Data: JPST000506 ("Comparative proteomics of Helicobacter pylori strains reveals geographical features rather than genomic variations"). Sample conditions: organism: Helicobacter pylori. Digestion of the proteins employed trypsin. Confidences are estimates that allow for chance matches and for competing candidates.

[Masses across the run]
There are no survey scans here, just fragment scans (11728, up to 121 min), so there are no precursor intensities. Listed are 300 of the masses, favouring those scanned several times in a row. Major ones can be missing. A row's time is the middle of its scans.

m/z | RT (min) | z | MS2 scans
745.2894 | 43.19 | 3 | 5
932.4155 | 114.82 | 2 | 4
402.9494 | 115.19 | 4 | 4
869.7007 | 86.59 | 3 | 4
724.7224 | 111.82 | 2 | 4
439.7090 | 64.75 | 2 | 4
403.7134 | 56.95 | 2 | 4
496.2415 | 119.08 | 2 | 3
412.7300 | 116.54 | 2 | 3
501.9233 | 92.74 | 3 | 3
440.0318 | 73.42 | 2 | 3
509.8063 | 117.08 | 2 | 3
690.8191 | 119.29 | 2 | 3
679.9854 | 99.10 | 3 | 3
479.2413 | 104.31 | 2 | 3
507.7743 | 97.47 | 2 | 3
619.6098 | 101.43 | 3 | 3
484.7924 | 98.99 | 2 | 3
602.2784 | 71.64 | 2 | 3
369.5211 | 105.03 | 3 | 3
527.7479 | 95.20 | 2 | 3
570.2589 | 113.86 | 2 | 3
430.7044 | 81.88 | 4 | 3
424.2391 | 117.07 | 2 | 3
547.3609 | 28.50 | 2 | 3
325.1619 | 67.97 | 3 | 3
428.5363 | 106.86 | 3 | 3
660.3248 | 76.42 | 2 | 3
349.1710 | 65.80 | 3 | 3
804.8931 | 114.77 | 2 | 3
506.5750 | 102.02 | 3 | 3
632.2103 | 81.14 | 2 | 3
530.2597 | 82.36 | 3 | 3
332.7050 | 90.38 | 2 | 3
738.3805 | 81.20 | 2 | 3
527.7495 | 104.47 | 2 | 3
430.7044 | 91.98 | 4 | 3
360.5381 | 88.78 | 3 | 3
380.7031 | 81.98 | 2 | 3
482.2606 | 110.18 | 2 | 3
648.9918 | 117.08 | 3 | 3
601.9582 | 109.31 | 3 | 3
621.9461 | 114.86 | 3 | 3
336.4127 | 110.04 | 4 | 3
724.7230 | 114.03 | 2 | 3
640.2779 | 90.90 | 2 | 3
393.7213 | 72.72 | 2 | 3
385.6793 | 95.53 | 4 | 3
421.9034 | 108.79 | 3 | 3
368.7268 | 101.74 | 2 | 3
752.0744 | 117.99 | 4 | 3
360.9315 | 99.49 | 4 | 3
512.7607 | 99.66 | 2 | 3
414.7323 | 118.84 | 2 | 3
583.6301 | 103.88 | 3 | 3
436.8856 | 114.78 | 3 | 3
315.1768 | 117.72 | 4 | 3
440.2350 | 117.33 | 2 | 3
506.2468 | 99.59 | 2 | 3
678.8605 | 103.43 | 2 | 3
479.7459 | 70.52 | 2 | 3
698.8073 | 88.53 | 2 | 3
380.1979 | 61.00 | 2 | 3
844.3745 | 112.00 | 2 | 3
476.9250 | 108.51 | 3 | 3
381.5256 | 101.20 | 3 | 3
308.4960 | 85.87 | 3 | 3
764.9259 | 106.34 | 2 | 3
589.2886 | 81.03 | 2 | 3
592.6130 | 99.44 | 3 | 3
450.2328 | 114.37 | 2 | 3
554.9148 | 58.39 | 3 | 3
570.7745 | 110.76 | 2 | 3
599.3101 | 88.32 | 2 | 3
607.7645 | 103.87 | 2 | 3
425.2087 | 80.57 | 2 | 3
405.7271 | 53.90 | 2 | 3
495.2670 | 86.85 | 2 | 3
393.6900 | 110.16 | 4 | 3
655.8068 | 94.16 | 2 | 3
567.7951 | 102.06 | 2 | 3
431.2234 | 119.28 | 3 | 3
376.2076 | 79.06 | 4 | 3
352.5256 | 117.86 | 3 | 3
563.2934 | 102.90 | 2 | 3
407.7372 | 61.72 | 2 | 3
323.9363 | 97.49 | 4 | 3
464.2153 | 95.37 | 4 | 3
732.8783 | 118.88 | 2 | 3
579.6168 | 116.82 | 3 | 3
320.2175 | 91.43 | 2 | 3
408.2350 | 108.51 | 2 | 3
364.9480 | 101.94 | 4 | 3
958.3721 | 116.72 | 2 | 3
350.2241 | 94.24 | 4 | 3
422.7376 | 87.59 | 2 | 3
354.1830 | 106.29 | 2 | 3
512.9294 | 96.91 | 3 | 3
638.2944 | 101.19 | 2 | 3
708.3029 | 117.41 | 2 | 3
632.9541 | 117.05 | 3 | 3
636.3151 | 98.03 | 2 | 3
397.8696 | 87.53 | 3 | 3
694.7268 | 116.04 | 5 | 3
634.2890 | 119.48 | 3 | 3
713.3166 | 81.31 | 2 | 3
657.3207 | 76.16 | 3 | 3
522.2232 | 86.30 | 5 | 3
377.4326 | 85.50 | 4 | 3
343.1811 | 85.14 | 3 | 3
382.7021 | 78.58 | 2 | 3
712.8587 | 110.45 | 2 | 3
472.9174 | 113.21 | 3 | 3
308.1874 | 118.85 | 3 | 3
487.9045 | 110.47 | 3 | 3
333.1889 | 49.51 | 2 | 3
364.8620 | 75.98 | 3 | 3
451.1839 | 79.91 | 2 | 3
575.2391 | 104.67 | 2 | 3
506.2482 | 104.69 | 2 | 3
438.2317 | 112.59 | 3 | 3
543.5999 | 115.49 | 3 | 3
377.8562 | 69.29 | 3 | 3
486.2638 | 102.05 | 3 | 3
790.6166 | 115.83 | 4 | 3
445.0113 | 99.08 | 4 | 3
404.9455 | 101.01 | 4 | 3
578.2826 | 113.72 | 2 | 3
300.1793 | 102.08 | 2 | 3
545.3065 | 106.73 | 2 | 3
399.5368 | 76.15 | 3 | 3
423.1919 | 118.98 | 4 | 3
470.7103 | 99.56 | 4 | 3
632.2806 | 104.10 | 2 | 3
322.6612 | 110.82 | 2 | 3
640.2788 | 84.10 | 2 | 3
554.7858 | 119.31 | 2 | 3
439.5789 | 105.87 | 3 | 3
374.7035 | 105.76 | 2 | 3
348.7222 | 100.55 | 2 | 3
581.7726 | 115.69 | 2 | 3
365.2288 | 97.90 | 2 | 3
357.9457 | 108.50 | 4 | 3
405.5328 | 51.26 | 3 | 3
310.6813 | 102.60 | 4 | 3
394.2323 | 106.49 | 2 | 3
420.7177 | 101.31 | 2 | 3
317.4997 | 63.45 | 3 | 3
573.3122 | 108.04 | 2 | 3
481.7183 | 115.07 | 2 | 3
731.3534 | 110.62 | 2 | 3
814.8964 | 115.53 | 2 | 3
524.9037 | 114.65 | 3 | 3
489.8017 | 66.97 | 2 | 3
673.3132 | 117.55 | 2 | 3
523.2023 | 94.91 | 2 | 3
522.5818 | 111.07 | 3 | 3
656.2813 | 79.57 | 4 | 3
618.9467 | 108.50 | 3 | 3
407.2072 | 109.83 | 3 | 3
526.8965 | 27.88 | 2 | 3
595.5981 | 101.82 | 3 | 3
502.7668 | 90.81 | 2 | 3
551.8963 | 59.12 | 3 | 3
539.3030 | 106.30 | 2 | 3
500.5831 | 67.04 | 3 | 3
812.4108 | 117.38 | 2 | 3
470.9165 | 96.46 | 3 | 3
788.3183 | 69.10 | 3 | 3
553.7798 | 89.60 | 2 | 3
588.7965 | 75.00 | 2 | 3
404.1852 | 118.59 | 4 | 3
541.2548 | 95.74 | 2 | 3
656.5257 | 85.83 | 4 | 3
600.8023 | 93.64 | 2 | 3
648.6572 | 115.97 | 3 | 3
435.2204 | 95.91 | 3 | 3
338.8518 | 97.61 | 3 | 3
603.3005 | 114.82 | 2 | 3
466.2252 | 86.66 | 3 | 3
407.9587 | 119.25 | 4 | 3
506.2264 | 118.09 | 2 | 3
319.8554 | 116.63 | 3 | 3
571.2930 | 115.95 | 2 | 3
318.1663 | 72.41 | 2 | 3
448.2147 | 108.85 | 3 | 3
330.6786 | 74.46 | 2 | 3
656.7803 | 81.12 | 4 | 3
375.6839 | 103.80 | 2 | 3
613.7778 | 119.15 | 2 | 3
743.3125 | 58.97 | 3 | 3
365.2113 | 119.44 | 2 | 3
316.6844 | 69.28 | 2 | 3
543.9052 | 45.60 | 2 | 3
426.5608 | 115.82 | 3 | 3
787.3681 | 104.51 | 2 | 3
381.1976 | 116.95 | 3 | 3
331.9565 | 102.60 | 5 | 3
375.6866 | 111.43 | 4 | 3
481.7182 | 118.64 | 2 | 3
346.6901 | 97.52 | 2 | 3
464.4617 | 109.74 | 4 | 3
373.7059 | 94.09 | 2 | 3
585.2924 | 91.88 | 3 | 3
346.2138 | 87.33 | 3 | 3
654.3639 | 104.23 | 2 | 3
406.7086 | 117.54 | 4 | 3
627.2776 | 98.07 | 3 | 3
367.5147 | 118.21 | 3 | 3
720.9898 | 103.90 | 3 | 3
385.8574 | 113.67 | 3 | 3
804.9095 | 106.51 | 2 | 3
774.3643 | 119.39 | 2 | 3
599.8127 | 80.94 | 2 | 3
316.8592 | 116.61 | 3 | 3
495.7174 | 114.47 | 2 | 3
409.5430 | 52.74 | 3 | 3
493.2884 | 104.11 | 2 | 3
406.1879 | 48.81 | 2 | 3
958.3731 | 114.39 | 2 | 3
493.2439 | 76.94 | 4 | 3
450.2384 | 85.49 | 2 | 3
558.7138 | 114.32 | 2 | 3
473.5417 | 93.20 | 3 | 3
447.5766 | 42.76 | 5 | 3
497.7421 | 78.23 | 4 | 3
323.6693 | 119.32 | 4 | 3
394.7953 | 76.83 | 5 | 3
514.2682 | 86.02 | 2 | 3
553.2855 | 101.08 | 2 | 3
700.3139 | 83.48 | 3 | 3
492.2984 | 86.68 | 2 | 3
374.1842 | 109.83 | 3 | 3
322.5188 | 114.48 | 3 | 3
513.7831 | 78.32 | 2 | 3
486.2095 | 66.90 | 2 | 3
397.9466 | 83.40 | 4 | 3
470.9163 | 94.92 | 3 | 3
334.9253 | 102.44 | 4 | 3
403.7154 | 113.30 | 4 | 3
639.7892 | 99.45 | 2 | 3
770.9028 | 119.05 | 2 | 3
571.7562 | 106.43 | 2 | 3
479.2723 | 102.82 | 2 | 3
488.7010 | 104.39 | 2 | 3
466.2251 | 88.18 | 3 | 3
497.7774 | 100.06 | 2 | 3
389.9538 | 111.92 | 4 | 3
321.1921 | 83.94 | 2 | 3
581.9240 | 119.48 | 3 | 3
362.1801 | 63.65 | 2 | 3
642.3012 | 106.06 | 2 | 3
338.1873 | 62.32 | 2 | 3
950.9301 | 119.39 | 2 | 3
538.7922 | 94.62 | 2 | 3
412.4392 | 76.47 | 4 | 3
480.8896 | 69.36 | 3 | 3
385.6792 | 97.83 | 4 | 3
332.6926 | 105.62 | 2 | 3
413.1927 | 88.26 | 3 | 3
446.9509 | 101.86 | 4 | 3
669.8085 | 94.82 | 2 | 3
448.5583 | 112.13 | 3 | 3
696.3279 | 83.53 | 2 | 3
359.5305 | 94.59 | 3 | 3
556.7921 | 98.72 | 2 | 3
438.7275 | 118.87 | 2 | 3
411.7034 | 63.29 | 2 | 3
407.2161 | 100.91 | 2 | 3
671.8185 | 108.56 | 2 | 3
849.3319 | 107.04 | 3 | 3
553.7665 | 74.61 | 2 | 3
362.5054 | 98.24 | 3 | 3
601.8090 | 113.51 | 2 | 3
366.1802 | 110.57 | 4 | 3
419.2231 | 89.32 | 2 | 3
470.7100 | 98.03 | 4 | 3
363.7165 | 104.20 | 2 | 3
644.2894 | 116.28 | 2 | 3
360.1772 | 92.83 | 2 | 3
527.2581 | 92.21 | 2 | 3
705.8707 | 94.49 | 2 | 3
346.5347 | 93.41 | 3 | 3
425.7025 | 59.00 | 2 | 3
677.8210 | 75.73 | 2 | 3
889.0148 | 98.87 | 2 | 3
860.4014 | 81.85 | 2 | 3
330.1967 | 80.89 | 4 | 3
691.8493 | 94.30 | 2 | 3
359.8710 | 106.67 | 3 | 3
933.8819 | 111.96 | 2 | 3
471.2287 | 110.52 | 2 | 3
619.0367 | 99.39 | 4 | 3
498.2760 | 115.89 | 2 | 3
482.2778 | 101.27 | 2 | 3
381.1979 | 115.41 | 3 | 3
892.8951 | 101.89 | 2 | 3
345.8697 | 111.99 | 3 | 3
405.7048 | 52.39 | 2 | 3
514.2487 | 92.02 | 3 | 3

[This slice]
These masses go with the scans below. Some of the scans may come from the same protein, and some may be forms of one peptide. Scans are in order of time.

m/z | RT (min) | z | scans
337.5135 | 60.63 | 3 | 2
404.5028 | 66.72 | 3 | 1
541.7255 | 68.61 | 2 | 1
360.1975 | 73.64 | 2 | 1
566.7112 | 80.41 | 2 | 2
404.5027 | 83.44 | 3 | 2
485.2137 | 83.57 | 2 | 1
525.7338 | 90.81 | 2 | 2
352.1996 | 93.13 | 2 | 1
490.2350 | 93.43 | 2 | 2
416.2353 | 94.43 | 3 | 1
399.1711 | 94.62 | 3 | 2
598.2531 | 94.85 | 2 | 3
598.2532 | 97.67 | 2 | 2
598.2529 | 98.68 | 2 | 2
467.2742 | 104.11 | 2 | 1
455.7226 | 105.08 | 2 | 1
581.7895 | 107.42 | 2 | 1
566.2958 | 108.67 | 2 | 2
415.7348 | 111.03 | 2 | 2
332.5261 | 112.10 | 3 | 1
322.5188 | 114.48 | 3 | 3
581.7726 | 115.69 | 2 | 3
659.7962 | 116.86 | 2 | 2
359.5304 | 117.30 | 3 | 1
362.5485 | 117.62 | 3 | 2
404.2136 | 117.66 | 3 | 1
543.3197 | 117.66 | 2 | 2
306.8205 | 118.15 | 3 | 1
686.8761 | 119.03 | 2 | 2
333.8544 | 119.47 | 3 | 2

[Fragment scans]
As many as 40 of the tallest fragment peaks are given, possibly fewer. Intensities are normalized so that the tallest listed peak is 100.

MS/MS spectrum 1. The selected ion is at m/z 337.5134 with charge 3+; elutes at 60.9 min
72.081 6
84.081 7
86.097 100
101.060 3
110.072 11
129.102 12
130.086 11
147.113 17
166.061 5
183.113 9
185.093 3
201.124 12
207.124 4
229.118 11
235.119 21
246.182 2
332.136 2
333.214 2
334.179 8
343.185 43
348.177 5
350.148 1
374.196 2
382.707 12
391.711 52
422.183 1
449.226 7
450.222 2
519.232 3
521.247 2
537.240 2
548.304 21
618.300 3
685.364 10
Peptide call: IDPHSQSVK
Estimated probability: 99%
Other possibilities: nothing close
Peaks accounted for:
| m/z | ion |
|---|---|
| 86.097 | Imm-L/I |
| 391.711 | y7²⁺ |
| 343.185 | y6²⁺ |
| 548.304 | y5 |
| 235.119 | int PH |
| 147.113 | y1 |
| 201.124 | a2 |
| 129.102 | y1-H2O |
| 382.707 | y7-H2O²⁺ |
| 229.118 | b2 |
| 110.072 | Imm-H |
| 130.086 | y1-NH3 |
| 685.364 | y6 |
| 334.179 | y6-H2O²⁺ |
| 84.081 | Imm-K-NH3 |
| 449.226 | y8²⁺ |
| 72.081 | Imm-V |
| 207.124 | int PH-CO |
| 333.214 | y3 |
| 246.182 | y2 |
| 537.240 | int PHSQS |
| 350.148 | int DPH |

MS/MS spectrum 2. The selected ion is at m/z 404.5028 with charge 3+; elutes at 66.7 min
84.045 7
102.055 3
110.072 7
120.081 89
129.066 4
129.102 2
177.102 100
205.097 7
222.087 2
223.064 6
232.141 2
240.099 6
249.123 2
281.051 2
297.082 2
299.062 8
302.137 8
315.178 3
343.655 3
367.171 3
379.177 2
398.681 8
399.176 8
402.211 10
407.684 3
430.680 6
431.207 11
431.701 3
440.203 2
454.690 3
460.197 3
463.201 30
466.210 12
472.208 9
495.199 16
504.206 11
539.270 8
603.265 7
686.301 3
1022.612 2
Peptide call: GFEQM(ox)HSM(ox)GR
Estimated probability: 99%
Other possibilities: nothing close
Peaks accounted for:
| m/z | ion |
|---|---|
| 177.102 | a2 |
| 120.081 | Imm-F |
| 495.199 | y8-H2O²⁺ |
| 466.210 | y4 |
| 504.206 | y8²⁺ |
| 402.211 | y4-CH4SO |
| 472.208 | y8-CH4SO²⁺ |
| 539.270 | y5-CH4SO |
| 302.137 | y5²⁺ |
| 84.045 | Imm-E-H2O |
| 110.072 | Imm-H |
| 603.265 | y5 |
| 205.097 | b2 |
| 430.680 | y7-H2O²⁺ |
| 686.301 | y6-CH4SO |
| 315.178 | y3-CH4SO |
| 102.055 | Imm-E |
| 379.177 | y3 |
| 232.141 | y2 |

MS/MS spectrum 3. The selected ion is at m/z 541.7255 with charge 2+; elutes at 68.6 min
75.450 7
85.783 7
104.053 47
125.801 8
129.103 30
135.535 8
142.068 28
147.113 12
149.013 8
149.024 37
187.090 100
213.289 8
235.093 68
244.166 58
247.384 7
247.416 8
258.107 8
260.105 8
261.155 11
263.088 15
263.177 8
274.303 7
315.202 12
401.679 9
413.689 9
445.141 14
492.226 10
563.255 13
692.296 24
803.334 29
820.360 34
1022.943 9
Peptide call: MMQEAC(cam)ANK
Estimated probability: 99%
Other possibilities: nothing close
Peaks accounted for:
| m/z | ion |
|---|---|
| 235.093 | a2 |
| 104.053 | Imm-M |
| 820.360 | y7 |
| 129.103 | y1-H2O |
| 803.334 | y7-NH3 |
| 692.296 | y6 |
| 263.088 | b2 |
| 563.255 | y5 |
| 147.113 | y1 |
| 261.155 | y2 |
| 492.226 | y4 |
| 401.679 | y7-H2O²⁺ |
| 258.107 | int QE |
| 260.105 | int MQ |

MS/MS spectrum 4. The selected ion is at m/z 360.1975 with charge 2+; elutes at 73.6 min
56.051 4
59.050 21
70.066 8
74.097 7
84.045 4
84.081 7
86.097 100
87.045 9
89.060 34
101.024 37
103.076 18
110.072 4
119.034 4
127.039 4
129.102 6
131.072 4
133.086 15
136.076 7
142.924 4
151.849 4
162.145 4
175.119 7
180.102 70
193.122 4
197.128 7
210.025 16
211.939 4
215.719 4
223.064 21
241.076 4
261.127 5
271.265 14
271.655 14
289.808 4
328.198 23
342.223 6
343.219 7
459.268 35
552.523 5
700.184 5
Peptide call: LM(ox)VAGGR
Estimated probability: 75%
Other possibilities: something unlisted (25%)
Peaks accounted for:
| m/z | ion |
|---|---|
| 86.097 | Imm-L/I |
| 459.268 | y5 |
| 328.198 | precursor-CH4SO²⁺ |
| 175.119 | y1 |
| 197.128 | b2-CH4SO |
| 261.127 | b2 |

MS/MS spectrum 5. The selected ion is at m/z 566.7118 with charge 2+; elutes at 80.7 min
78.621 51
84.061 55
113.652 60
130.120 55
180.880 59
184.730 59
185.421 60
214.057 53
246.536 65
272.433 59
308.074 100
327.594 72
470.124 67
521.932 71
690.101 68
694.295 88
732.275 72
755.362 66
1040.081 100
Peptide call: M(ox)C(cam)MVEM(ox)DGK
Estimated probability: 80%
Other possibilities: M(ox)C(cam)M(ox)VEMDGK (10%)
These differ only in where the modification sits.
Fragments explained for the leading candidate:
| m/z | ion |
|---|---|
| 308.074 | b2 |
| 694.295 | y6 |

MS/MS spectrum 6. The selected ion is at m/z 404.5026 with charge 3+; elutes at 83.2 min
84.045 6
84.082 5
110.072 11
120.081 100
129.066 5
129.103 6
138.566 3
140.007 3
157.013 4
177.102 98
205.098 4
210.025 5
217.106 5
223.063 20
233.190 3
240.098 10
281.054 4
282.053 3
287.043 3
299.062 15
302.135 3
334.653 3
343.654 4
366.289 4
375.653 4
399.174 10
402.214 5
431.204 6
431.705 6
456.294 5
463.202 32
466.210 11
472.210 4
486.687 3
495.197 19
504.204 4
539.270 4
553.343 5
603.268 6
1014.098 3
Same precursor as scan 2, but 16 min later. Recurring here: that scan's b2, y4, y5, y5²⁺ and y8²⁺.
Peptide call: GFEQM(ox)HSM(ox)GR
Estimated probability: 90%
Other possibilities: nothing close
Peaks accounted for:
| m/z | ion |
|---|---|
| 120.081 | Imm-F |
| 177.102 | a2 |
| 495.197 | y8-H2O²⁺ |
| 110.072 | Imm-H |
| 466.210 | y4 |
| 84.045 | Imm-E-H2O |
| 603.268 | y5 |
| 504.204 | y8²⁺ |
| 205.098 | b2 |
| 375.653 | y6²⁺ |
| 343.654 | y6-CH4SO²⁺ |
| 539.270 | y5-CH4SO |
| 472.210 | y8-CH4SO²⁺ |
| 302.135 | y5²⁺ |

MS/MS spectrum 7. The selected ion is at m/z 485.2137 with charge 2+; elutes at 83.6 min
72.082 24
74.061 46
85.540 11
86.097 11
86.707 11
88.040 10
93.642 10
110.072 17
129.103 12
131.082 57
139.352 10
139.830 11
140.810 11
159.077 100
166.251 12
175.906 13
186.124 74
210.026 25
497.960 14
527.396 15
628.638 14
Peptide call: no confident match

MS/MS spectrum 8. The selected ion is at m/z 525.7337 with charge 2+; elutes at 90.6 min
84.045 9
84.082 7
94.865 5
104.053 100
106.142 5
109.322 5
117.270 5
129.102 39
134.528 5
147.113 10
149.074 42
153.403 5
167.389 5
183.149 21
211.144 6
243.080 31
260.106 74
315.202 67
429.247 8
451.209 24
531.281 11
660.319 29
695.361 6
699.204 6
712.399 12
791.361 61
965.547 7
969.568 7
Peptide call: MQMESEPAK
Estimated probability: 99%
Other possibilities: nothing close
Peaks accounted for:
| m/z | ion |
|---|---|
| 104.053 | Imm-M |
| 260.106 | b2 |
| 315.202 | y3 |
| 791.361 | y7 |
| 129.102 | y1-H2O |
| 243.080 | b2-NH3 |
| 660.319 | y6 |
| 451.209 | y8-H2O²⁺ |
| 531.281 | y5 |
| 147.113 | y1 |
| 84.045 | Imm-E-H2O |
| 84.082 | Imm-K-NH3 |

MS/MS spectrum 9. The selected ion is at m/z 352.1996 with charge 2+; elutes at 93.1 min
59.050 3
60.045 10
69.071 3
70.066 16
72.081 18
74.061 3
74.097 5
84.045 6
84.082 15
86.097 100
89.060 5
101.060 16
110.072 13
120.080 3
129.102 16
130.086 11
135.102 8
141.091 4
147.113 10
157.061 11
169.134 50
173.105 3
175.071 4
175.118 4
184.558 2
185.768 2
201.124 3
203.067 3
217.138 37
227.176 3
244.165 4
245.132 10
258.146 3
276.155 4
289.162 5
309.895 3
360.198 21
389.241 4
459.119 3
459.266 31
Peptide call: LMVAGGR
Estimated probability: 90%
Other possibilities: nothing close
Peaks accounted for:
| m/z | ion |
|---|---|
| 86.097 | Imm-L/I |
| 217.138 | a2 |
| 459.266 | y5 |
| 360.198 | y4 |
| 72.081 | Imm-V |
| 245.132 | b2 |
| 289.162 | y3 |
| 175.118 | y1 |

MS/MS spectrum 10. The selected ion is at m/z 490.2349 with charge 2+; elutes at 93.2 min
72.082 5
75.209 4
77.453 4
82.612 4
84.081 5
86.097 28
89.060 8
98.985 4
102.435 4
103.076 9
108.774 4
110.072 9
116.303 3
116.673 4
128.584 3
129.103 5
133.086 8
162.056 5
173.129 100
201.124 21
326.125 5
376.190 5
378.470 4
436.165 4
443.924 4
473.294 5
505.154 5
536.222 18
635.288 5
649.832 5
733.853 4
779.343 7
Peptide call: SLGSVC(cam)SGGR
Estimated probability: 90%
Other possibilities: nothing close
Peaks accounted for:
| m/z | ion |
|---|---|
| 173.129 | a2 |
| 86.097 | Imm-L/I |
| 201.124 | b2 |
| 536.222 | y5 |
| 779.343 | y8 |
| 72.082 | Imm-V |
| 635.288 | y6 |
| 376.190 | y4 |

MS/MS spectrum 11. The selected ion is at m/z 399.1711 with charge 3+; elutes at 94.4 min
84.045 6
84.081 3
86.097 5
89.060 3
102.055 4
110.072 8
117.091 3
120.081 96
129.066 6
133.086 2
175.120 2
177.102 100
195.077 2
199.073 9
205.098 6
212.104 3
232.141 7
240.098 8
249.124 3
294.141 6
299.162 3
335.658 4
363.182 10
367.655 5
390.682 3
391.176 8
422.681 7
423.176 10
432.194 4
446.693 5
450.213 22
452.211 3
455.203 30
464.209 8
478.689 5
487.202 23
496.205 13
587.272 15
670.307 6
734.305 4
Against scan 6, this peptide measures about 15.99 Da lighter. The peaks in common include that scan's b2. Moved by the same mass, divided by the ion's charge: that scan's y4 to 450.213, y5 to 587.272, y5²⁺ to 294.141, y6²⁺ to 367.655, y8²⁺ to 496.205.
Peptide call: GFEQM(ox)HSMGR
Estimated probability: 99%
Other possibilities: nothing close
Peaks accounted for:
| m/z | ion |
|---|---|
| 177.102 | a2 |
| 120.081 | Imm-F |
| 487.202 | y8-H2O²⁺ |
| 450.213 | y4 |
| 587.272 | y5 |
| 496.205 | y8²⁺ |
| 363.182 | y3 |
| 423.176 | y7-NH3²⁺ |
| 464.209 | y8-CH4SO²⁺ |
| 110.072 | Imm-H |
| 232.141 | y2 |
| 422.681 | y7-H2O²⁺ |
| 205.098 | b2 |
| 84.045 | Imm-E-H2O |
| 670.307 | y6-CH4SO |
| 294.141 | y5²⁺ |
| 367.655 | y6²⁺ |
| 102.055 | Imm-E |
| 335.658 | y6-CH4SO²⁺ |
| 734.305 | y6 |
| 175.120 | y1 |

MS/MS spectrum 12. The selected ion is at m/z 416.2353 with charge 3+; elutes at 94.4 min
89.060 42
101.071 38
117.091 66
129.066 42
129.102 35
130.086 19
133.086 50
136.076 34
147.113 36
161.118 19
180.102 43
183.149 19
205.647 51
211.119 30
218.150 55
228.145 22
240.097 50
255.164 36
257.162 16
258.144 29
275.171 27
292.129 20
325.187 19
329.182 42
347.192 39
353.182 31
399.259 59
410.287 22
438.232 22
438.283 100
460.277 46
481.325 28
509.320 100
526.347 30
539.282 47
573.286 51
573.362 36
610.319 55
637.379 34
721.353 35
Peptide call: ARPLAQATYQK
Estimated probability: 99%
Other possibilities: nothing close
Peaks accounted for:
| m/z | ion |
|---|---|
| 509.320 | b5 |
| 438.283 | b4 |
| 610.319 | y5 |
| 539.282 | y4 |
| 101.071 | Imm-Q |
| 147.113 | y1 |
| 255.164 | b5²⁺ |
| 129.102 | y1-H2O |
| 721.353 | y6-NH3 |
| 637.379 | b6 |
| 136.076 | Imm-Y |
| 211.119 | b2-NH3 |
| 258.144 | y2-NH3 |
| 481.325 | a5 |
| 275.171 | y2 |
| 438.232 | y3 |
| 410.287 | a4 |
| 228.145 | b2 |
| 130.086 | y1-NH3 |
| 257.162 | y2-H2O |

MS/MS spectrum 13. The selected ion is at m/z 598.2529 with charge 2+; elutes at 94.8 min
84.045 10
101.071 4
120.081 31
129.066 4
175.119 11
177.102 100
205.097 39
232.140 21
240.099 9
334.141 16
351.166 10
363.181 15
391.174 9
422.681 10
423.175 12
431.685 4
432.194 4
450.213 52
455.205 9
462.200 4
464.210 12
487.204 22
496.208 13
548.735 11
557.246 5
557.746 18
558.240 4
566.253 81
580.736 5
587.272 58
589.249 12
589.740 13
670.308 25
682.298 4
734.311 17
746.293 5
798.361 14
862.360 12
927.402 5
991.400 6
The same neutral mass as scan 11, in a different charge state and at about the same time. Recurring here: scan 11's b2, y1, y2, y3, y4, y5, y6 and y8²⁺.
Peptide call: GFEQM(ox)HSMGR
Estimated probability: 99%
Other possibilities: nothing close
Peaks accounted for:
| m/z | ion |
|---|---|
| 177.102 | a2 |
| 566.253 | precursor-CH4SO²⁺ |
| 587.272 | y5 |
| 450.213 | y4 |
| 205.097 | b2 |
| 120.081 | Imm-F |
| 670.308 | y6-CH4SO |
| 487.204 | y8-H2O²⁺ |
| 232.140 | y2 |
| 734.311 | y6 |
| 334.141 | b3 |
| 363.181 | y3 |
| 589.740 | precursor-NH3²⁺ |
| 496.208 | y8²⁺ |
| 862.360 | y7 |
| 423.175 | y7-NH3²⁺ |
| 589.249 | precursor-H2O²⁺ |
| 464.210 | y8-CH4SO²⁺ |
| 175.119 | y1 |
| 422.681 | y7-H2O²⁺ |
| 84.045 | Imm-E-H2O |
| 991.400 | y8 |
| 746.293 | b6 |
| 462.200 | b4 |
| 682.298 | b6-CH4SO |
| 101.071 | Imm-Q |
| 431.685 | y7²⁺ |

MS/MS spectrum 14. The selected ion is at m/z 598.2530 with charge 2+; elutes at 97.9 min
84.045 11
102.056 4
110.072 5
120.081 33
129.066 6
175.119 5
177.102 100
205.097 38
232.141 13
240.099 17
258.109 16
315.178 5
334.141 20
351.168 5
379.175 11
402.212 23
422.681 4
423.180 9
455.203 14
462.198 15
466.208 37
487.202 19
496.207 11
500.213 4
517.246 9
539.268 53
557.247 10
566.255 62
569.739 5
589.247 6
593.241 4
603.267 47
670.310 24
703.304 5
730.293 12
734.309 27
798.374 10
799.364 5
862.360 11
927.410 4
The same neutral mass as scan 11, in a different charge state, but 4 min later. A modification may sit on another residue here, which would move the fragments between the two sites. Shared peaks include scan 11's b2, y1, y2, y6 and y8²⁺.
Peptide call: GFEQMHSM(ox)GR
Estimated probability: 99%
Other possibilities: nothing close
Peaks accounted for:
| m/z | ion |
|---|---|
| 177.102 | a2 |
| 566.255 | precursor-CH4SO²⁺ |
| 539.268 | y5-CH4SO |
| 603.267 | y5 |
| 205.097 | b2 |
| 466.208 | y4 |
| 120.081 | Imm-F |
| 734.309 | y6 |
| 670.310 | y6-CH4SO |
| 402.212 | y4-CH4SO |
| 334.141 | b3 |
| 487.202 | y8-H2O²⁺ |
| 240.099 | int EQ-H2O |
| 258.109 | int EQ |
| 462.198 | b4 |
| 232.141 | y2 |
| 730.293 | b6 |
| 379.175 | y3 |
| 862.360 | y7 |
| 496.207 | y8²⁺ |
| 84.045 | Imm-E-H2O |
| 423.180 | y7-NH3²⁺ |
| 589.247 | precursor-H2O²⁺ |
| 175.119 | y1 |
| 315.178 | y3-CH4SO |
| 110.072 | Imm-H |
| 569.739 | y9²⁺ |
| 927.410 | y8-CH4SO |
| 102.056 | Imm-E |
| 422.681 | y7-H2O²⁺ |
| 593.241 | b5 |

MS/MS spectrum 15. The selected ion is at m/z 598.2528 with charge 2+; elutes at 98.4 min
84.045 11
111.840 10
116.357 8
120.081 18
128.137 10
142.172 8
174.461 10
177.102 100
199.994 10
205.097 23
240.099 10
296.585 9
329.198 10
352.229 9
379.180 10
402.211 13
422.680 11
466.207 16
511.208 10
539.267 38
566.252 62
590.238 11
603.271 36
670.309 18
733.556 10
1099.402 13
Same precursor as scan 14. Recurring here: scan 14's b2, y3, y4 and y5.
Peptide call: GFEQMHSM(ox)GR
Estimated probability: 90%
Other possibilities: nothing close
Peaks accounted for:
| m/z | ion |
|---|---|
| 177.102 | a2 |
| 566.252 | precursor-CH4SO²⁺ |
| 539.267 | y5-CH4SO |
| 603.271 | y5 |
| 205.097 | b2 |
| 120.081 | Imm-F |
| 670.309 | y6-CH4SO |
| 466.207 | y4 |
| 402.211 | y4-CH4SO |
| 84.045 | Imm-E-H2O |
| 422.680 | y7-H2O²⁺ |
| 379.180 | y3 |

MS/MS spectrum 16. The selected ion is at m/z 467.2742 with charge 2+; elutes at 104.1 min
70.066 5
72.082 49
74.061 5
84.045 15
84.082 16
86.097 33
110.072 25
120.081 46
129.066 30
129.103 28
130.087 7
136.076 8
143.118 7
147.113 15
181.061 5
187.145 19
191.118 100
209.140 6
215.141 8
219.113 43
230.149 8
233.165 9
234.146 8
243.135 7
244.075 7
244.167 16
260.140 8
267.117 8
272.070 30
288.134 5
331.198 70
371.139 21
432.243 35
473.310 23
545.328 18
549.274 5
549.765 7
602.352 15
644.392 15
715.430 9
Peptide call: AFLETKPK
Estimated probability: 99%
Other possibilities: nothing close
Peaks accounted for:
| m/z | ion |
|---|---|
| 191.118 | a2 |
| 120.081 | Imm-F |
| 219.113 | b2 |
| 86.097 | Imm-L/I |
| 129.103 | y1-H2O |
| 473.310 | y4 |
| 84.082 | Imm-K-NH3 |
| 244.167 | y2 |
| 602.352 | y5 |
| 84.045 | Imm-E-H2O |
| 147.113 | y1 |
| 715.430 | y6 |
| 130.087 | y1-NH3 |
| 70.066 | Imm-P |
| 74.061 | Imm-T |

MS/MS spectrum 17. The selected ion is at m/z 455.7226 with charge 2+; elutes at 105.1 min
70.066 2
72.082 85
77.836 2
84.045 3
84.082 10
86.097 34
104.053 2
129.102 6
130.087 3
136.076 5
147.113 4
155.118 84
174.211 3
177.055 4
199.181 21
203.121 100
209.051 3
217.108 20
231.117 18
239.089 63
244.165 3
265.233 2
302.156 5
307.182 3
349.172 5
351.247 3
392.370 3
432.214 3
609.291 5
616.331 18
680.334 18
Peptide call: VMALM(ox)SDK
Estimated probability: 98%
Other possibilities: nothing close
Peaks accounted for:
| m/z | ion |
|---|---|
| 203.121 | a2 |
| 72.082 | Imm-V |
| 86.097 | Imm-L/I |
| 231.117 | b2 |
| 680.334 | y6 |
| 616.331 | y6-CH4SO |
| 84.082 | Imm-K-NH3 |
| 129.102 | y1-H2O |
| 349.172 | y3 |
| 302.156 | b3 |
| 609.291 | y5 |
| 147.113 | y1 |
| 130.087 | y1-NH3 |
| 104.053 | Imm-M |

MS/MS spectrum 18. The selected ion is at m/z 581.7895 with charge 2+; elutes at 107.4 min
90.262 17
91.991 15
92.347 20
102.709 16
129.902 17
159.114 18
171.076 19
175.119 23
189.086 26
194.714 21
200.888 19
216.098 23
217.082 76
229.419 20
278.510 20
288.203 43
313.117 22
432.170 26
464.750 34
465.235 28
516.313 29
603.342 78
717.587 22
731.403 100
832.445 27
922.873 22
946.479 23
Peptide call: TDNTQSVEIR
Estimated probability: 99%
Other possibilities: nothing close
Peaks accounted for:
| m/z | ion |
|---|---|
| 731.403 | y6 |
| 603.342 | y5 |
| 217.082 | b2 |
| 288.203 | y2 |
| 464.750 | y8-H2O²⁺ |
| 516.313 | y4 |
| 465.235 | y8-NH3²⁺ |
| 832.445 | y7 |
| 189.086 | a2 |
| 432.170 | b4 |
| 216.098 | int NT |
| 175.119 | y1 |
| 946.479 | y8 |
| 313.117 | b3-H2O |

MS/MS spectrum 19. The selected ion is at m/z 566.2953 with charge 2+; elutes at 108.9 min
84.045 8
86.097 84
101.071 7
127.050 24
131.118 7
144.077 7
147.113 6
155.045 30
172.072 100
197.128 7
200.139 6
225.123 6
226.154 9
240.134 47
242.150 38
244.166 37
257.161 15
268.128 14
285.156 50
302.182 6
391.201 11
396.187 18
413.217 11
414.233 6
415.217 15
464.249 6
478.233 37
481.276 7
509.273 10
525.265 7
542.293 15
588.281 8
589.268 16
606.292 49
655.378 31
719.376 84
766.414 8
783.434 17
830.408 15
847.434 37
Peptide call: GNIQIQSM(ox)PK
Estimated probability: 99%
Other possibilities: nothing close
Peaks accounted for:
| m/z | ion |
|---|---|
| 172.072 | b2 |
| 719.376 | y6 |
| 86.097 | Imm-L/I |
| 285.156 | b3 |
| 606.292 | y5 |
| 242.150 | int IQ |
| 244.166 | y2 |
| 478.233 | y4 |
| 847.434 | y7 |
| 655.378 | y6-CH4SO |
| 155.045 | b2-NH3 |
| 396.187 | b4-NH3 |
| 783.434 | y7-CH4SO |
| 589.268 | y5-NH3 |
| 830.408 | y7-NH3 |
| 542.293 | y5-CH4SO |
| 415.217 | y7-H2O²⁺ |
| 257.161 | a3 |
| 268.128 | b3-NH3 |
| 413.217 | b4 |
| 391.201 | y3 |
| 509.273 | b5-NH3 |
| 226.154 | y2-H2O |
| 588.281 | y5-H2O |
| 84.045 | Imm-Q-NH3 |
| 144.077 | a2 |
| 101.071 | Imm-Q |
| 147.113 | y1 |
| 414.233 | y4-CH4SO |

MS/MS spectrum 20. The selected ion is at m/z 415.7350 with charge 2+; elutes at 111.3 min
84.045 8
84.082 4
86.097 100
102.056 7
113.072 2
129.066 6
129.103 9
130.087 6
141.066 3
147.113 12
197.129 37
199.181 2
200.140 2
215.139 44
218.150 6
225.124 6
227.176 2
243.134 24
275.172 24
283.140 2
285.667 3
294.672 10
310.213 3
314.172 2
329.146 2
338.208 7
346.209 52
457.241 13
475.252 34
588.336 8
Peptide call: ELLEAGAK
Estimated probability: 99%
Other possibilities: nothing close
Peaks accounted for:
| m/z | ion |
|---|---|
| 86.097 | Imm-L/I |
| 346.209 | y4 |
| 215.139 | a2 |
| 475.252 | y5 |
| 243.134 | b2 |
| 275.172 | y3 |
| 457.241 | y5-H2O |
| 147.113 | y1 |
| 294.672 | y6²⁺ |
| 129.103 | y1-H2O |
| 588.336 | y6 |
| 84.045 | Imm-E-H2O |
| 338.208 | b3-H2O |
| 102.056 | a1 |
| 218.150 | y2 |
| 130.087 | y1-NH3 |
| 225.124 | b2-H2O |
| 129.066 | int AG |
| 84.082 | Imm-K-NH3 |
| 285.667 | y6-H2O²⁺ |
| 314.172 | int LEA |
| 199.181 | int LL-CO |
| 227.176 | int LL |
| 200.140 | y2-H2O |
| 329.146 | int EAGA |

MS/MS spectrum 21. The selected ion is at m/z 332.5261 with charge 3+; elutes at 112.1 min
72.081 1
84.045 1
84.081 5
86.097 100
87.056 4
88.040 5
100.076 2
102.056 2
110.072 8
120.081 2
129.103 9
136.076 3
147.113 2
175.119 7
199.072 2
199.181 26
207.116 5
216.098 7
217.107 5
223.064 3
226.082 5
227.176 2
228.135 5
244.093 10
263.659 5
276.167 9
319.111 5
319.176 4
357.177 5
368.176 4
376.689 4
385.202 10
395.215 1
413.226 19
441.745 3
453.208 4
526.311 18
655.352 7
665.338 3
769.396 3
Peptide call: LINEIHTR
Estimated probability: 99%
Other possibilities: nothing close
Peaks accounted for:
| m/z | ion |
|---|---|
| 86.097 | Imm-L/I |
| 199.181 | a2 |
| 413.226 | y3 |
| 526.311 | y4 |
| 385.202 | y6²⁺ |
| 244.093 | int NE |
| 276.167 | y2 |
| 110.072 | Imm-H |
| 216.098 | int NE-CO |
| 175.119 | y1 |
| 655.352 | y5 |
| 207.116 | y3²⁺ |
| 357.177 | int INE |
| 226.082 | int NE-H2O |
| 263.659 | y4²⁺ |
| 228.135 | int IN |
| 376.689 | y6-NH3²⁺ |
| 87.056 | Imm-N |
| 319.176 | y5-H2O²⁺ |
| 769.396 | y6 |
| 441.745 | y7²⁺ |
| 227.176 | b2 |
| 102.056 | Imm-E |
| 395.215 | y3-H2O |
| 84.045 | Imm-E-H2O |

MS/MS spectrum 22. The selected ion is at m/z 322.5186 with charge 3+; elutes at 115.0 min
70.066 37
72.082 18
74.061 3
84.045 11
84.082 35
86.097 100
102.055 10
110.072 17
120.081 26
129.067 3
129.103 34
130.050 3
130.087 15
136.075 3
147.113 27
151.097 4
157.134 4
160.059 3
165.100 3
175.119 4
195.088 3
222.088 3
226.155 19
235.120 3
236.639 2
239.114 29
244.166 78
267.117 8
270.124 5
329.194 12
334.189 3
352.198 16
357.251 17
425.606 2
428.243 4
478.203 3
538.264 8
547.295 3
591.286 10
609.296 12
Peptide call: THLEGALPK
Estimated probability: 99%
Other possibilities: nothing close
Peaks accounted for:
| m/z | ion |
|---|---|
| 86.097 | Imm-L/I |
| 244.166 | y2 |
| 70.066 | Imm-P |
| 84.082 | Imm-K-NH3 |
| 129.103 | y1-H2O |
| 239.114 | b2 |
| 147.113 | y1 |
| 226.155 | y2-H2O |
| 357.251 | y3 |
| 110.072 | Imm-H |
| 352.198 | b3 |
| 130.087 | y1-NH3 |
| 609.296 | b6 |
| 84.045 | Imm-E-H2O |
| 102.055 | Imm-E |
| 591.286 | b6-H2O |
| 538.264 | b5 |
| 129.067 | int GA |
| 334.189 | b3-H2O |
| 74.061 | y1²⁺ |

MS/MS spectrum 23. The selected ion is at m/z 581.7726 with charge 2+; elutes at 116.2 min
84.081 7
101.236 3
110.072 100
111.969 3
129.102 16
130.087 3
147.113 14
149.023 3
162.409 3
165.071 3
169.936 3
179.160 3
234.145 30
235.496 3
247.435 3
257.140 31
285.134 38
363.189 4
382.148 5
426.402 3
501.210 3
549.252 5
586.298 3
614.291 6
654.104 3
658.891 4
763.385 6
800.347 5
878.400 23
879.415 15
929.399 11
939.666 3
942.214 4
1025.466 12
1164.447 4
Peptide call: HFDTLGEESK
Estimated probability: 99%
Other possibilities: nothing close
Peaks accounted for:
| m/z | ion |
|---|---|
| 110.072 | Imm-H |
| 285.134 | b2 |
| 257.140 | a2 |
| 234.145 | y2 |
| 878.400 | y8 |
| 129.102 | y1-H2O |
| 147.113 | y1 |
| 1025.466 | y9 |
| 929.399 | b8 |
| 84.081 | Imm-K-NH3 |
| 763.385 | y7 |
| 614.291 | b5 |
| 800.347 | b7 |
| 549.252 | y5 |
| 382.148 | b3-H2O |
| 363.189 | y3 |
| 130.087 | y1-NH3 |
| 586.298 | a5 |
| 501.210 | b4 |

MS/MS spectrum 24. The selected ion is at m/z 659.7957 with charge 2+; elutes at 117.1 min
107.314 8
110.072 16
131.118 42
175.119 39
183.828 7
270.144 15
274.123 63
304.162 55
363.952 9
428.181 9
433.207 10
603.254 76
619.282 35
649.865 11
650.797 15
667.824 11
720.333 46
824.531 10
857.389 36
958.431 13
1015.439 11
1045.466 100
Peptide call: IC(cam)STHTWEER
Estimated probability: 99%
Other possibilities: nothing close
Peaks accounted for:
| m/z | ion |
|---|---|
| 1045.466 | y8 |
| 603.254 | y9²⁺ |
| 274.123 | b2 |
| 304.162 | y2 |
| 720.333 | y5 |
| 175.119 | y1 |
| 857.389 | y6 |
| 619.282 | y4 |
| 110.072 | Imm-H |
| 650.797 | precursor-H2O²⁺ |
| 958.431 | y7 |
| 1015.439 | b8 |
| 433.207 | y3 |

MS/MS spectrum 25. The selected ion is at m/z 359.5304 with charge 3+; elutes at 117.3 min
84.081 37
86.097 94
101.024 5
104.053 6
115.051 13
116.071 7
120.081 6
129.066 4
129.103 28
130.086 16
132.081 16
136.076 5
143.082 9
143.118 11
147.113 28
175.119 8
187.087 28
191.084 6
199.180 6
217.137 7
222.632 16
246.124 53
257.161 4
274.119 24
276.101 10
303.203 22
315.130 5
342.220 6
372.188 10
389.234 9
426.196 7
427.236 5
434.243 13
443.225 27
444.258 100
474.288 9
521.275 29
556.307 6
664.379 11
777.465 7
Peptide call: KQDALSMGVK
Estimated probability: 99%
Other possibilities: nothing close
Peaks accounted for:
| m/z | ion |
|---|---|
| 86.097 | Imm-L/I |
| 84.081 | Imm-K-NH3 |
| 521.275 | y5 |
| 129.103 | y1-H2O |
| 147.113 | y1 |
| 443.225 | b4 |
| 303.203 | y3 |
| 130.086 | y1-NH3 |
| 434.243 | y4 |
| 372.188 | b3 |
| 276.101 | int SMG |
| 426.196 | b4-NH3 |
| 556.307 | b5 |
| 104.053 | Imm-M |
| 120.081 | b2-H2O²⁺ |
| 315.130 | int QDA |
| 257.161 | b2 |

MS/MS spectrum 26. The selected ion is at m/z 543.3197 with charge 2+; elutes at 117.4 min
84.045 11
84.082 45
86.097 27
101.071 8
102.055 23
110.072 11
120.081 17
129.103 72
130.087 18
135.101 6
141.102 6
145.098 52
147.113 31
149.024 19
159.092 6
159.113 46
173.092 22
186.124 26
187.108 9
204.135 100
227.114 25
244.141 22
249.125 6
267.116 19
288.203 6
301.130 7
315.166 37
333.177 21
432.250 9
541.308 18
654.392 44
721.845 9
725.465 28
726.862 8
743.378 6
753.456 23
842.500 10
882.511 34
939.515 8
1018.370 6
Peptide call: SRPSIIVEGK
Estimated probability: 99%
Other possibilities: nothing close
Peaks accounted for:
| m/z | ion |
|---|---|
| 204.135 | y2 |
| 129.103 | y1-H2O |
| 84.082 | Imm-K-NH3 |
| 654.392 | b6 |
| 315.166 | y3-H2O |
| 882.511 | b8 |
| 147.113 | y1 |
| 725.465 | a7 |
| 86.097 | Imm-L/I |
| 186.124 | y2-H2O |
| 227.114 | b2-NH3 |
| 753.456 | b7 |
| 102.055 | Imm-E |
| 244.141 | b2 |
| 333.177 | y3 |
| 130.087 | y1-NH3 |
| 541.308 | b5 |
| 84.045 | Imm-E-H2O |
| 842.500 | y8 |
| 432.250 | y4 |
| 187.108 | y2-NH3 |
| 939.515 | b9 |

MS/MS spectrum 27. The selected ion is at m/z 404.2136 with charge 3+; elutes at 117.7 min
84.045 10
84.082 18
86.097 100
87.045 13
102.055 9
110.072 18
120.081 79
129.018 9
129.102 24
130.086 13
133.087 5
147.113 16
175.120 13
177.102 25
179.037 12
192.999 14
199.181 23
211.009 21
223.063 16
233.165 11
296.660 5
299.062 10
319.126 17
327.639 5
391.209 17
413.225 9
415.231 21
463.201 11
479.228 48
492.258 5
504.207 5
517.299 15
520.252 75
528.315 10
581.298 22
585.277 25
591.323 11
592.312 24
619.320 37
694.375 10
Peptide call: RYAEVLGM(ox)QK
Estimated probability: 99%
Other possibilities: nothing close
Peaks accounted for:
| m/z | ion |
|---|---|
| 86.097 | Imm-L/I |
| 520.252 | b4 |
| 479.228 | y4 |
| 619.320 | b5 |
| 592.312 | y5 |
| 129.102 | y1-H2O |
| 415.231 | y4-CH4SO |
| 84.082 | Imm-K-NH3 |
| 391.209 | b3 |
| 147.113 | y1 |
| 130.086 | y1-NH3 |
| 591.323 | a5 |
| 528.315 | y5-CH4SO |
| 84.045 | Imm-E-H2O |
| 102.055 | Imm-E |
| 492.258 | a4 |
| 296.660 | y5²⁺ |

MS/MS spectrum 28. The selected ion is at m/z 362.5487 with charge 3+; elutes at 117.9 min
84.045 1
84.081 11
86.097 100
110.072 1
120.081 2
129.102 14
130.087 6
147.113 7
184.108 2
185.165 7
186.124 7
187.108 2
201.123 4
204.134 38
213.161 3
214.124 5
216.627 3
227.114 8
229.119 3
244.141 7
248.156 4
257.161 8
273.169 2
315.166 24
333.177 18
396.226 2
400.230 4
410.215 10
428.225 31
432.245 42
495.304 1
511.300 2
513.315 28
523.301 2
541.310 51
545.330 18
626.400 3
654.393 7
Same neutral mass as scan 26, in a different charge state and at about the same time. The peaks in common include that scan's b2, b5, b6, y1, y2, y3 and y4.
Peptide call: SRPSIIVEGK
Estimated probability: 99%
Other possibilities: nothing close
Peaks accounted for:
| m/z | ion |
|---|---|
| 86.097 | Imm-L/I |
| 541.310 | b5 |
| 432.245 | y4 |
| 204.134 | y2 |
| 428.225 | b4 |
| 513.315 | a5 |
| 315.166 | y3-H2O |
| 333.177 | y3 |
| 545.330 | y5 |
| 129.102 | y1-H2O |
| 84.081 | Imm-K-NH3 |
| 410.215 | b4-H2O |
| 227.114 | b2-NH3 |
| 185.165 | int IV-CO |
| 244.141 | b2 |
| 654.393 | b6 |
| 186.124 | y2-H2O |
| 147.113 | y1 |
| 130.087 | y1-NH3 |
| 201.123 | int SI |
| 400.230 | a4 |
| 213.161 | int IV |
| 216.627 | y4²⁺ |
| 626.400 | a6 |
| 229.119 | int VE |
| 523.301 | b5-H2O |
| 273.169 | y5²⁺ |
| 187.108 | y2-NH3 |
| 84.045 | Imm-E-H2O |

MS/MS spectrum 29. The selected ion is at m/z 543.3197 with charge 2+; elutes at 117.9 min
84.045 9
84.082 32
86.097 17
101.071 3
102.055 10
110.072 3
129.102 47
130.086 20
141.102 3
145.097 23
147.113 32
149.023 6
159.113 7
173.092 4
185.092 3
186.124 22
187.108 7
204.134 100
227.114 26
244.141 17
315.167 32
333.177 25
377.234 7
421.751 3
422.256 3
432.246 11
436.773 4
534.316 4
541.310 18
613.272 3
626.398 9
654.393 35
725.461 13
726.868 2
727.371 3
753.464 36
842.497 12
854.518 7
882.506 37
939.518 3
The same precursor as scan 26. Shared peaks include scan 26's b7, b8, b9, y1, y2, y3, y4 and y8.
Peptide call: SRPSIIVEGK
Estimated probability: 99%
Other possibilities: nothing close
Peaks accounted for:
| m/z | ion |
|---|---|
| 204.134 | y2 |
| 129.102 | y1-H2O |
| 882.506 | b8 |
| 753.464 | b7 |
| 654.393 | b6 |
| 315.167 | y3-H2O |
| 147.113 | y1 |
| 84.082 | Imm-K-NH3 |
| 227.114 | b2-NH3 |
| 333.177 | y3 |
| 186.124 | y2-H2O |
| 130.086 | y1-NH3 |
| 541.310 | b5 |
| 244.141 | b2 |
| 86.097 | Imm-L/I |
| 842.497 | y8 |
| 432.246 | y4 |
| 102.055 | Imm-E |
| 626.398 | a6 |
| 84.045 | Imm-E-H2O |
| 187.108 | y2-NH3 |
| 377.234 | b7²⁺ |
| 534.316 | precursor-H2O²⁺ |
| 939.518 | b9 |
| 185.092 | int PS |
| 421.751 | y8²⁺ |

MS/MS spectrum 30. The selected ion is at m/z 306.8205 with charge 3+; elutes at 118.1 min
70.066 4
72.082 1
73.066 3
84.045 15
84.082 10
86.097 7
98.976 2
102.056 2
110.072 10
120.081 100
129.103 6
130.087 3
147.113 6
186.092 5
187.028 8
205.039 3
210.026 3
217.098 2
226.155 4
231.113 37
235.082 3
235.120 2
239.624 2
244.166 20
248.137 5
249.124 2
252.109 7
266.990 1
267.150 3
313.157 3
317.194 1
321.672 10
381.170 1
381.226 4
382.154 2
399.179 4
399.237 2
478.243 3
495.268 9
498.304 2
Peptide call: EFFNHPK
Estimated probability: 99%
Other possibilities: nothing close
Peaks accounted for:
| m/z | ion |
|---|---|
| 120.081 | Imm-F |
| 244.166 | y2 |
| 84.045 | Imm-E-H2O |
| 321.672 | y5²⁺ |
| 84.082 | Imm-K-NH3 |
| 110.072 | Imm-H |
| 495.268 | y4 |
| 252.109 | int NH |
| 129.103 | y1-H2O |
| 147.113 | y1 |
| 248.137 | y4²⁺ |
| 399.179 | int FNH |
| 226.155 | y2-H2O |
| 381.226 | y3 |
| 70.066 | Imm-P |
| 313.157 | y5-NH3²⁺ |
| 130.087 | y1-NH3 |
| 478.243 | y4-NH3 |
| 239.624 | y4-NH3²⁺ |
| 102.056 | a1 |
| 235.120 | int HP |
| 249.124 | a2 |

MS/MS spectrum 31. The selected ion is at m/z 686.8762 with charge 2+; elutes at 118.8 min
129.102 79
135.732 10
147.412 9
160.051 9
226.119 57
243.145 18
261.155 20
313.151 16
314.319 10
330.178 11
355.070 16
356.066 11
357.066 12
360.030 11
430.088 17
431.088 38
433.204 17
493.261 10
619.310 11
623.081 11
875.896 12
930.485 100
Peptide call: LSNKPTISVGDNK
Estimated probability: 90%
Other possibilities: nothing close
Peaks accounted for:
| m/z | ion |
|---|---|
| 930.485 | y9 |
| 129.102 | y1-H2O |
| 261.155 | y2 |
| 243.145 | y2-H2O |
| 433.204 | y4 |
| 619.310 | y6 |
| 330.178 | int SNK |

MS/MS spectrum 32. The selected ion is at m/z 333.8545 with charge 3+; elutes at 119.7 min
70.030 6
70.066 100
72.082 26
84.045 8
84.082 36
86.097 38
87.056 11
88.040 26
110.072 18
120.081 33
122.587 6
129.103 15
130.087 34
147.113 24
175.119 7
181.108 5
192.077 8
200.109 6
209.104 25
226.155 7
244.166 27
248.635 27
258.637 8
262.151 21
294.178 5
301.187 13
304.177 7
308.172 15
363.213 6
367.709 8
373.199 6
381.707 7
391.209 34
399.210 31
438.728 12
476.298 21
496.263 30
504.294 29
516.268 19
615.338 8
Peptide call: RFSLPHSR
Estimated probability: 99%
Other possibilities: nothing close
Peaks accounted for:
| m/z | ion |
|---|---|
| 70.066 | Imm-P |
| 86.097 | Imm-L/I |
| 391.209 | b3 |
| 120.081 | Imm-F |
| 399.210 | y3 |
| 496.263 | y4 |
| 504.294 | b4 |
| 248.635 | y4²⁺ |
| 262.151 | y2 |
| 476.298 | a4 |
| 110.072 | Imm-H |
| 175.119 | y1 |
| 304.177 | b2 |
| 363.213 | a3 |
| 200.109 | y3²⁺ |
| 373.199 | b3-H2O |

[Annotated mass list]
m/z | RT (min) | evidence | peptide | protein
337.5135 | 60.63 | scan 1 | IDPHSQSVK | a variant or close relative of Hydantoinase/oxoprolinase family protein (A0A7K1P234)
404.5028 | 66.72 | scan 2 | GFEQM(ox)HSM(ox)GR | Hydantoinase/oxoprolinase family protein (A0A7K1P234)
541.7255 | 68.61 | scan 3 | MMQEAC(cam)ANK | fabD
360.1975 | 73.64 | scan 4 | LM(ox)VAGGR (uncertain) | bioB, if the peptide is right
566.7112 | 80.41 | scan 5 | M(ox)C(cam)MVEM(ox)DGK (site uncertain) | NADH dehydrogenase (A0A4Y4WQZ7)
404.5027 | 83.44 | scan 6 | GFEQM(ox)HSM(ox)GR | Hydantoinase/oxoprolinase family protein (A0A7K1P234)
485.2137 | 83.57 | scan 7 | unassigned | -
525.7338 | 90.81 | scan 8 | MQMESEPAK | clpB
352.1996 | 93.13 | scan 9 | LMVAGGR | bioB
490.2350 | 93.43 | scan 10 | SLGSVC(cam)SGGR | hisS
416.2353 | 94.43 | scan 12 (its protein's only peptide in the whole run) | ARPLAQATYQK | trpS (rests on one peptide)
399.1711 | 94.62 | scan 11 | GFEQM(ox)HSMGR | Hydantoinase/oxoprolinase family protein (A0A7K1P234)
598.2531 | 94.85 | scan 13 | GFEQM(ox)HSMGR | Hydantoinase/oxoprolinase family protein (A0A7K1P234)
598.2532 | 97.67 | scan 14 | GFEQMHSM(ox)GR | Hydantoinase/oxoprolinase family protein (A0A7K1P234)
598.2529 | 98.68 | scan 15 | GFEQMHSM(ox)GR | Hydantoinase/oxoprolinase family protein (A0A7K1P234)
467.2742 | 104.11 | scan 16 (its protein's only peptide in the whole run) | AFLETKPK | Bifunctional folylpolyglutamate synthase/dihydrofolate synthase (A0A438PY77) (rests on one peptide)
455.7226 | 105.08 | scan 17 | VMALM(ox)SDK | accC
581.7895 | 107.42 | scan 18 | TDNTQSVEIR | ATP F0F1 synthase subunit B (A0ABD7CD05)
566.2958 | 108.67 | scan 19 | GNIQIQSM(ox)PK | DegQ family serine endoprotease (A0A293VDS8)
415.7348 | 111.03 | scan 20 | ELLEAGAK | Hydantoinase/oxoprolinase family protein (A0A7K1P234)
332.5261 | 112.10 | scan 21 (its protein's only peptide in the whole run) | LINEIHTR | Phosphoribosyltransferase (A0A2T6SR47) (rests on one peptide)
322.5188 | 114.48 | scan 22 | THLEGALPK | Fibronectin (A0A7G1HMZ6)
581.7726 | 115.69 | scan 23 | HFDTLGEESK | NADH dehydrogenase (A0A4Y4WQZ7)
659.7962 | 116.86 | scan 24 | IC(cam)STHTWEER | bioB
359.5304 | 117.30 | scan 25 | KQDALSMGVK | NAD(P)-dependent alcohol dehydrogenase (A0AAE7DUW1)
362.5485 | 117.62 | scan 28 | SRPSIIVEGK | Fibronectin (A0A7G1HMZ6)
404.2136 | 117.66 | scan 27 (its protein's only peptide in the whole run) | RYAEVLGM(ox)QK | Flagellar protein (A0AAX0RKG5) (rests on one peptide)
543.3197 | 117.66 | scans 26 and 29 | SRPSIIVEGK | Fibronectin (A0A7G1HMZ6)
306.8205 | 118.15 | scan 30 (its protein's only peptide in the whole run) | EFFNHPK | Probable ABC transporter ATP-binding protein PEB1C (A0A2A6Y2L2) (rests on one peptide)
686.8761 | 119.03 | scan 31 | LSNKPTISVGDNK | fabD
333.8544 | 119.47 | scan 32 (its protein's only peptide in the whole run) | RFSLPHSR | clpP (rests on one peptide)

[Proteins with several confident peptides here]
- Scans 1, 2, 6, 11, 13, 14, 15 and 20: 3 peptides of Hydantoinase/oxoprolinase family protein (F7218_07400, A0A7K1P234) or of its close relatives.
- Scans 3 and 31: 2 peptides of Malonyl CoA-acyl carrier protein transacylase (fabD, A0ABD6HIH2). These scans cover residues 120-128 and 284-296 of its 309 residues.
- Scans 5 and 23: 2 peptides of NADH dehydrogenase (B0X69_08510, A0A4Y4WQZ7). These scans cover residues 47-55 and 254-263 of its 854 residues.
- Scans 9 and 24: 2 peptides of Biotin synthase (bioB, O25956). These scans cover residues 130-139 and 222-228 of its 282 residues. Scan 4 may belong here too.
- Scans 22, 26, 28 and 29: 2 peptides of Fibronectin (HPKE_09130, A0A7G1HMZ6). These scans cover residues 221-230 and 310-318 of its 419 residues.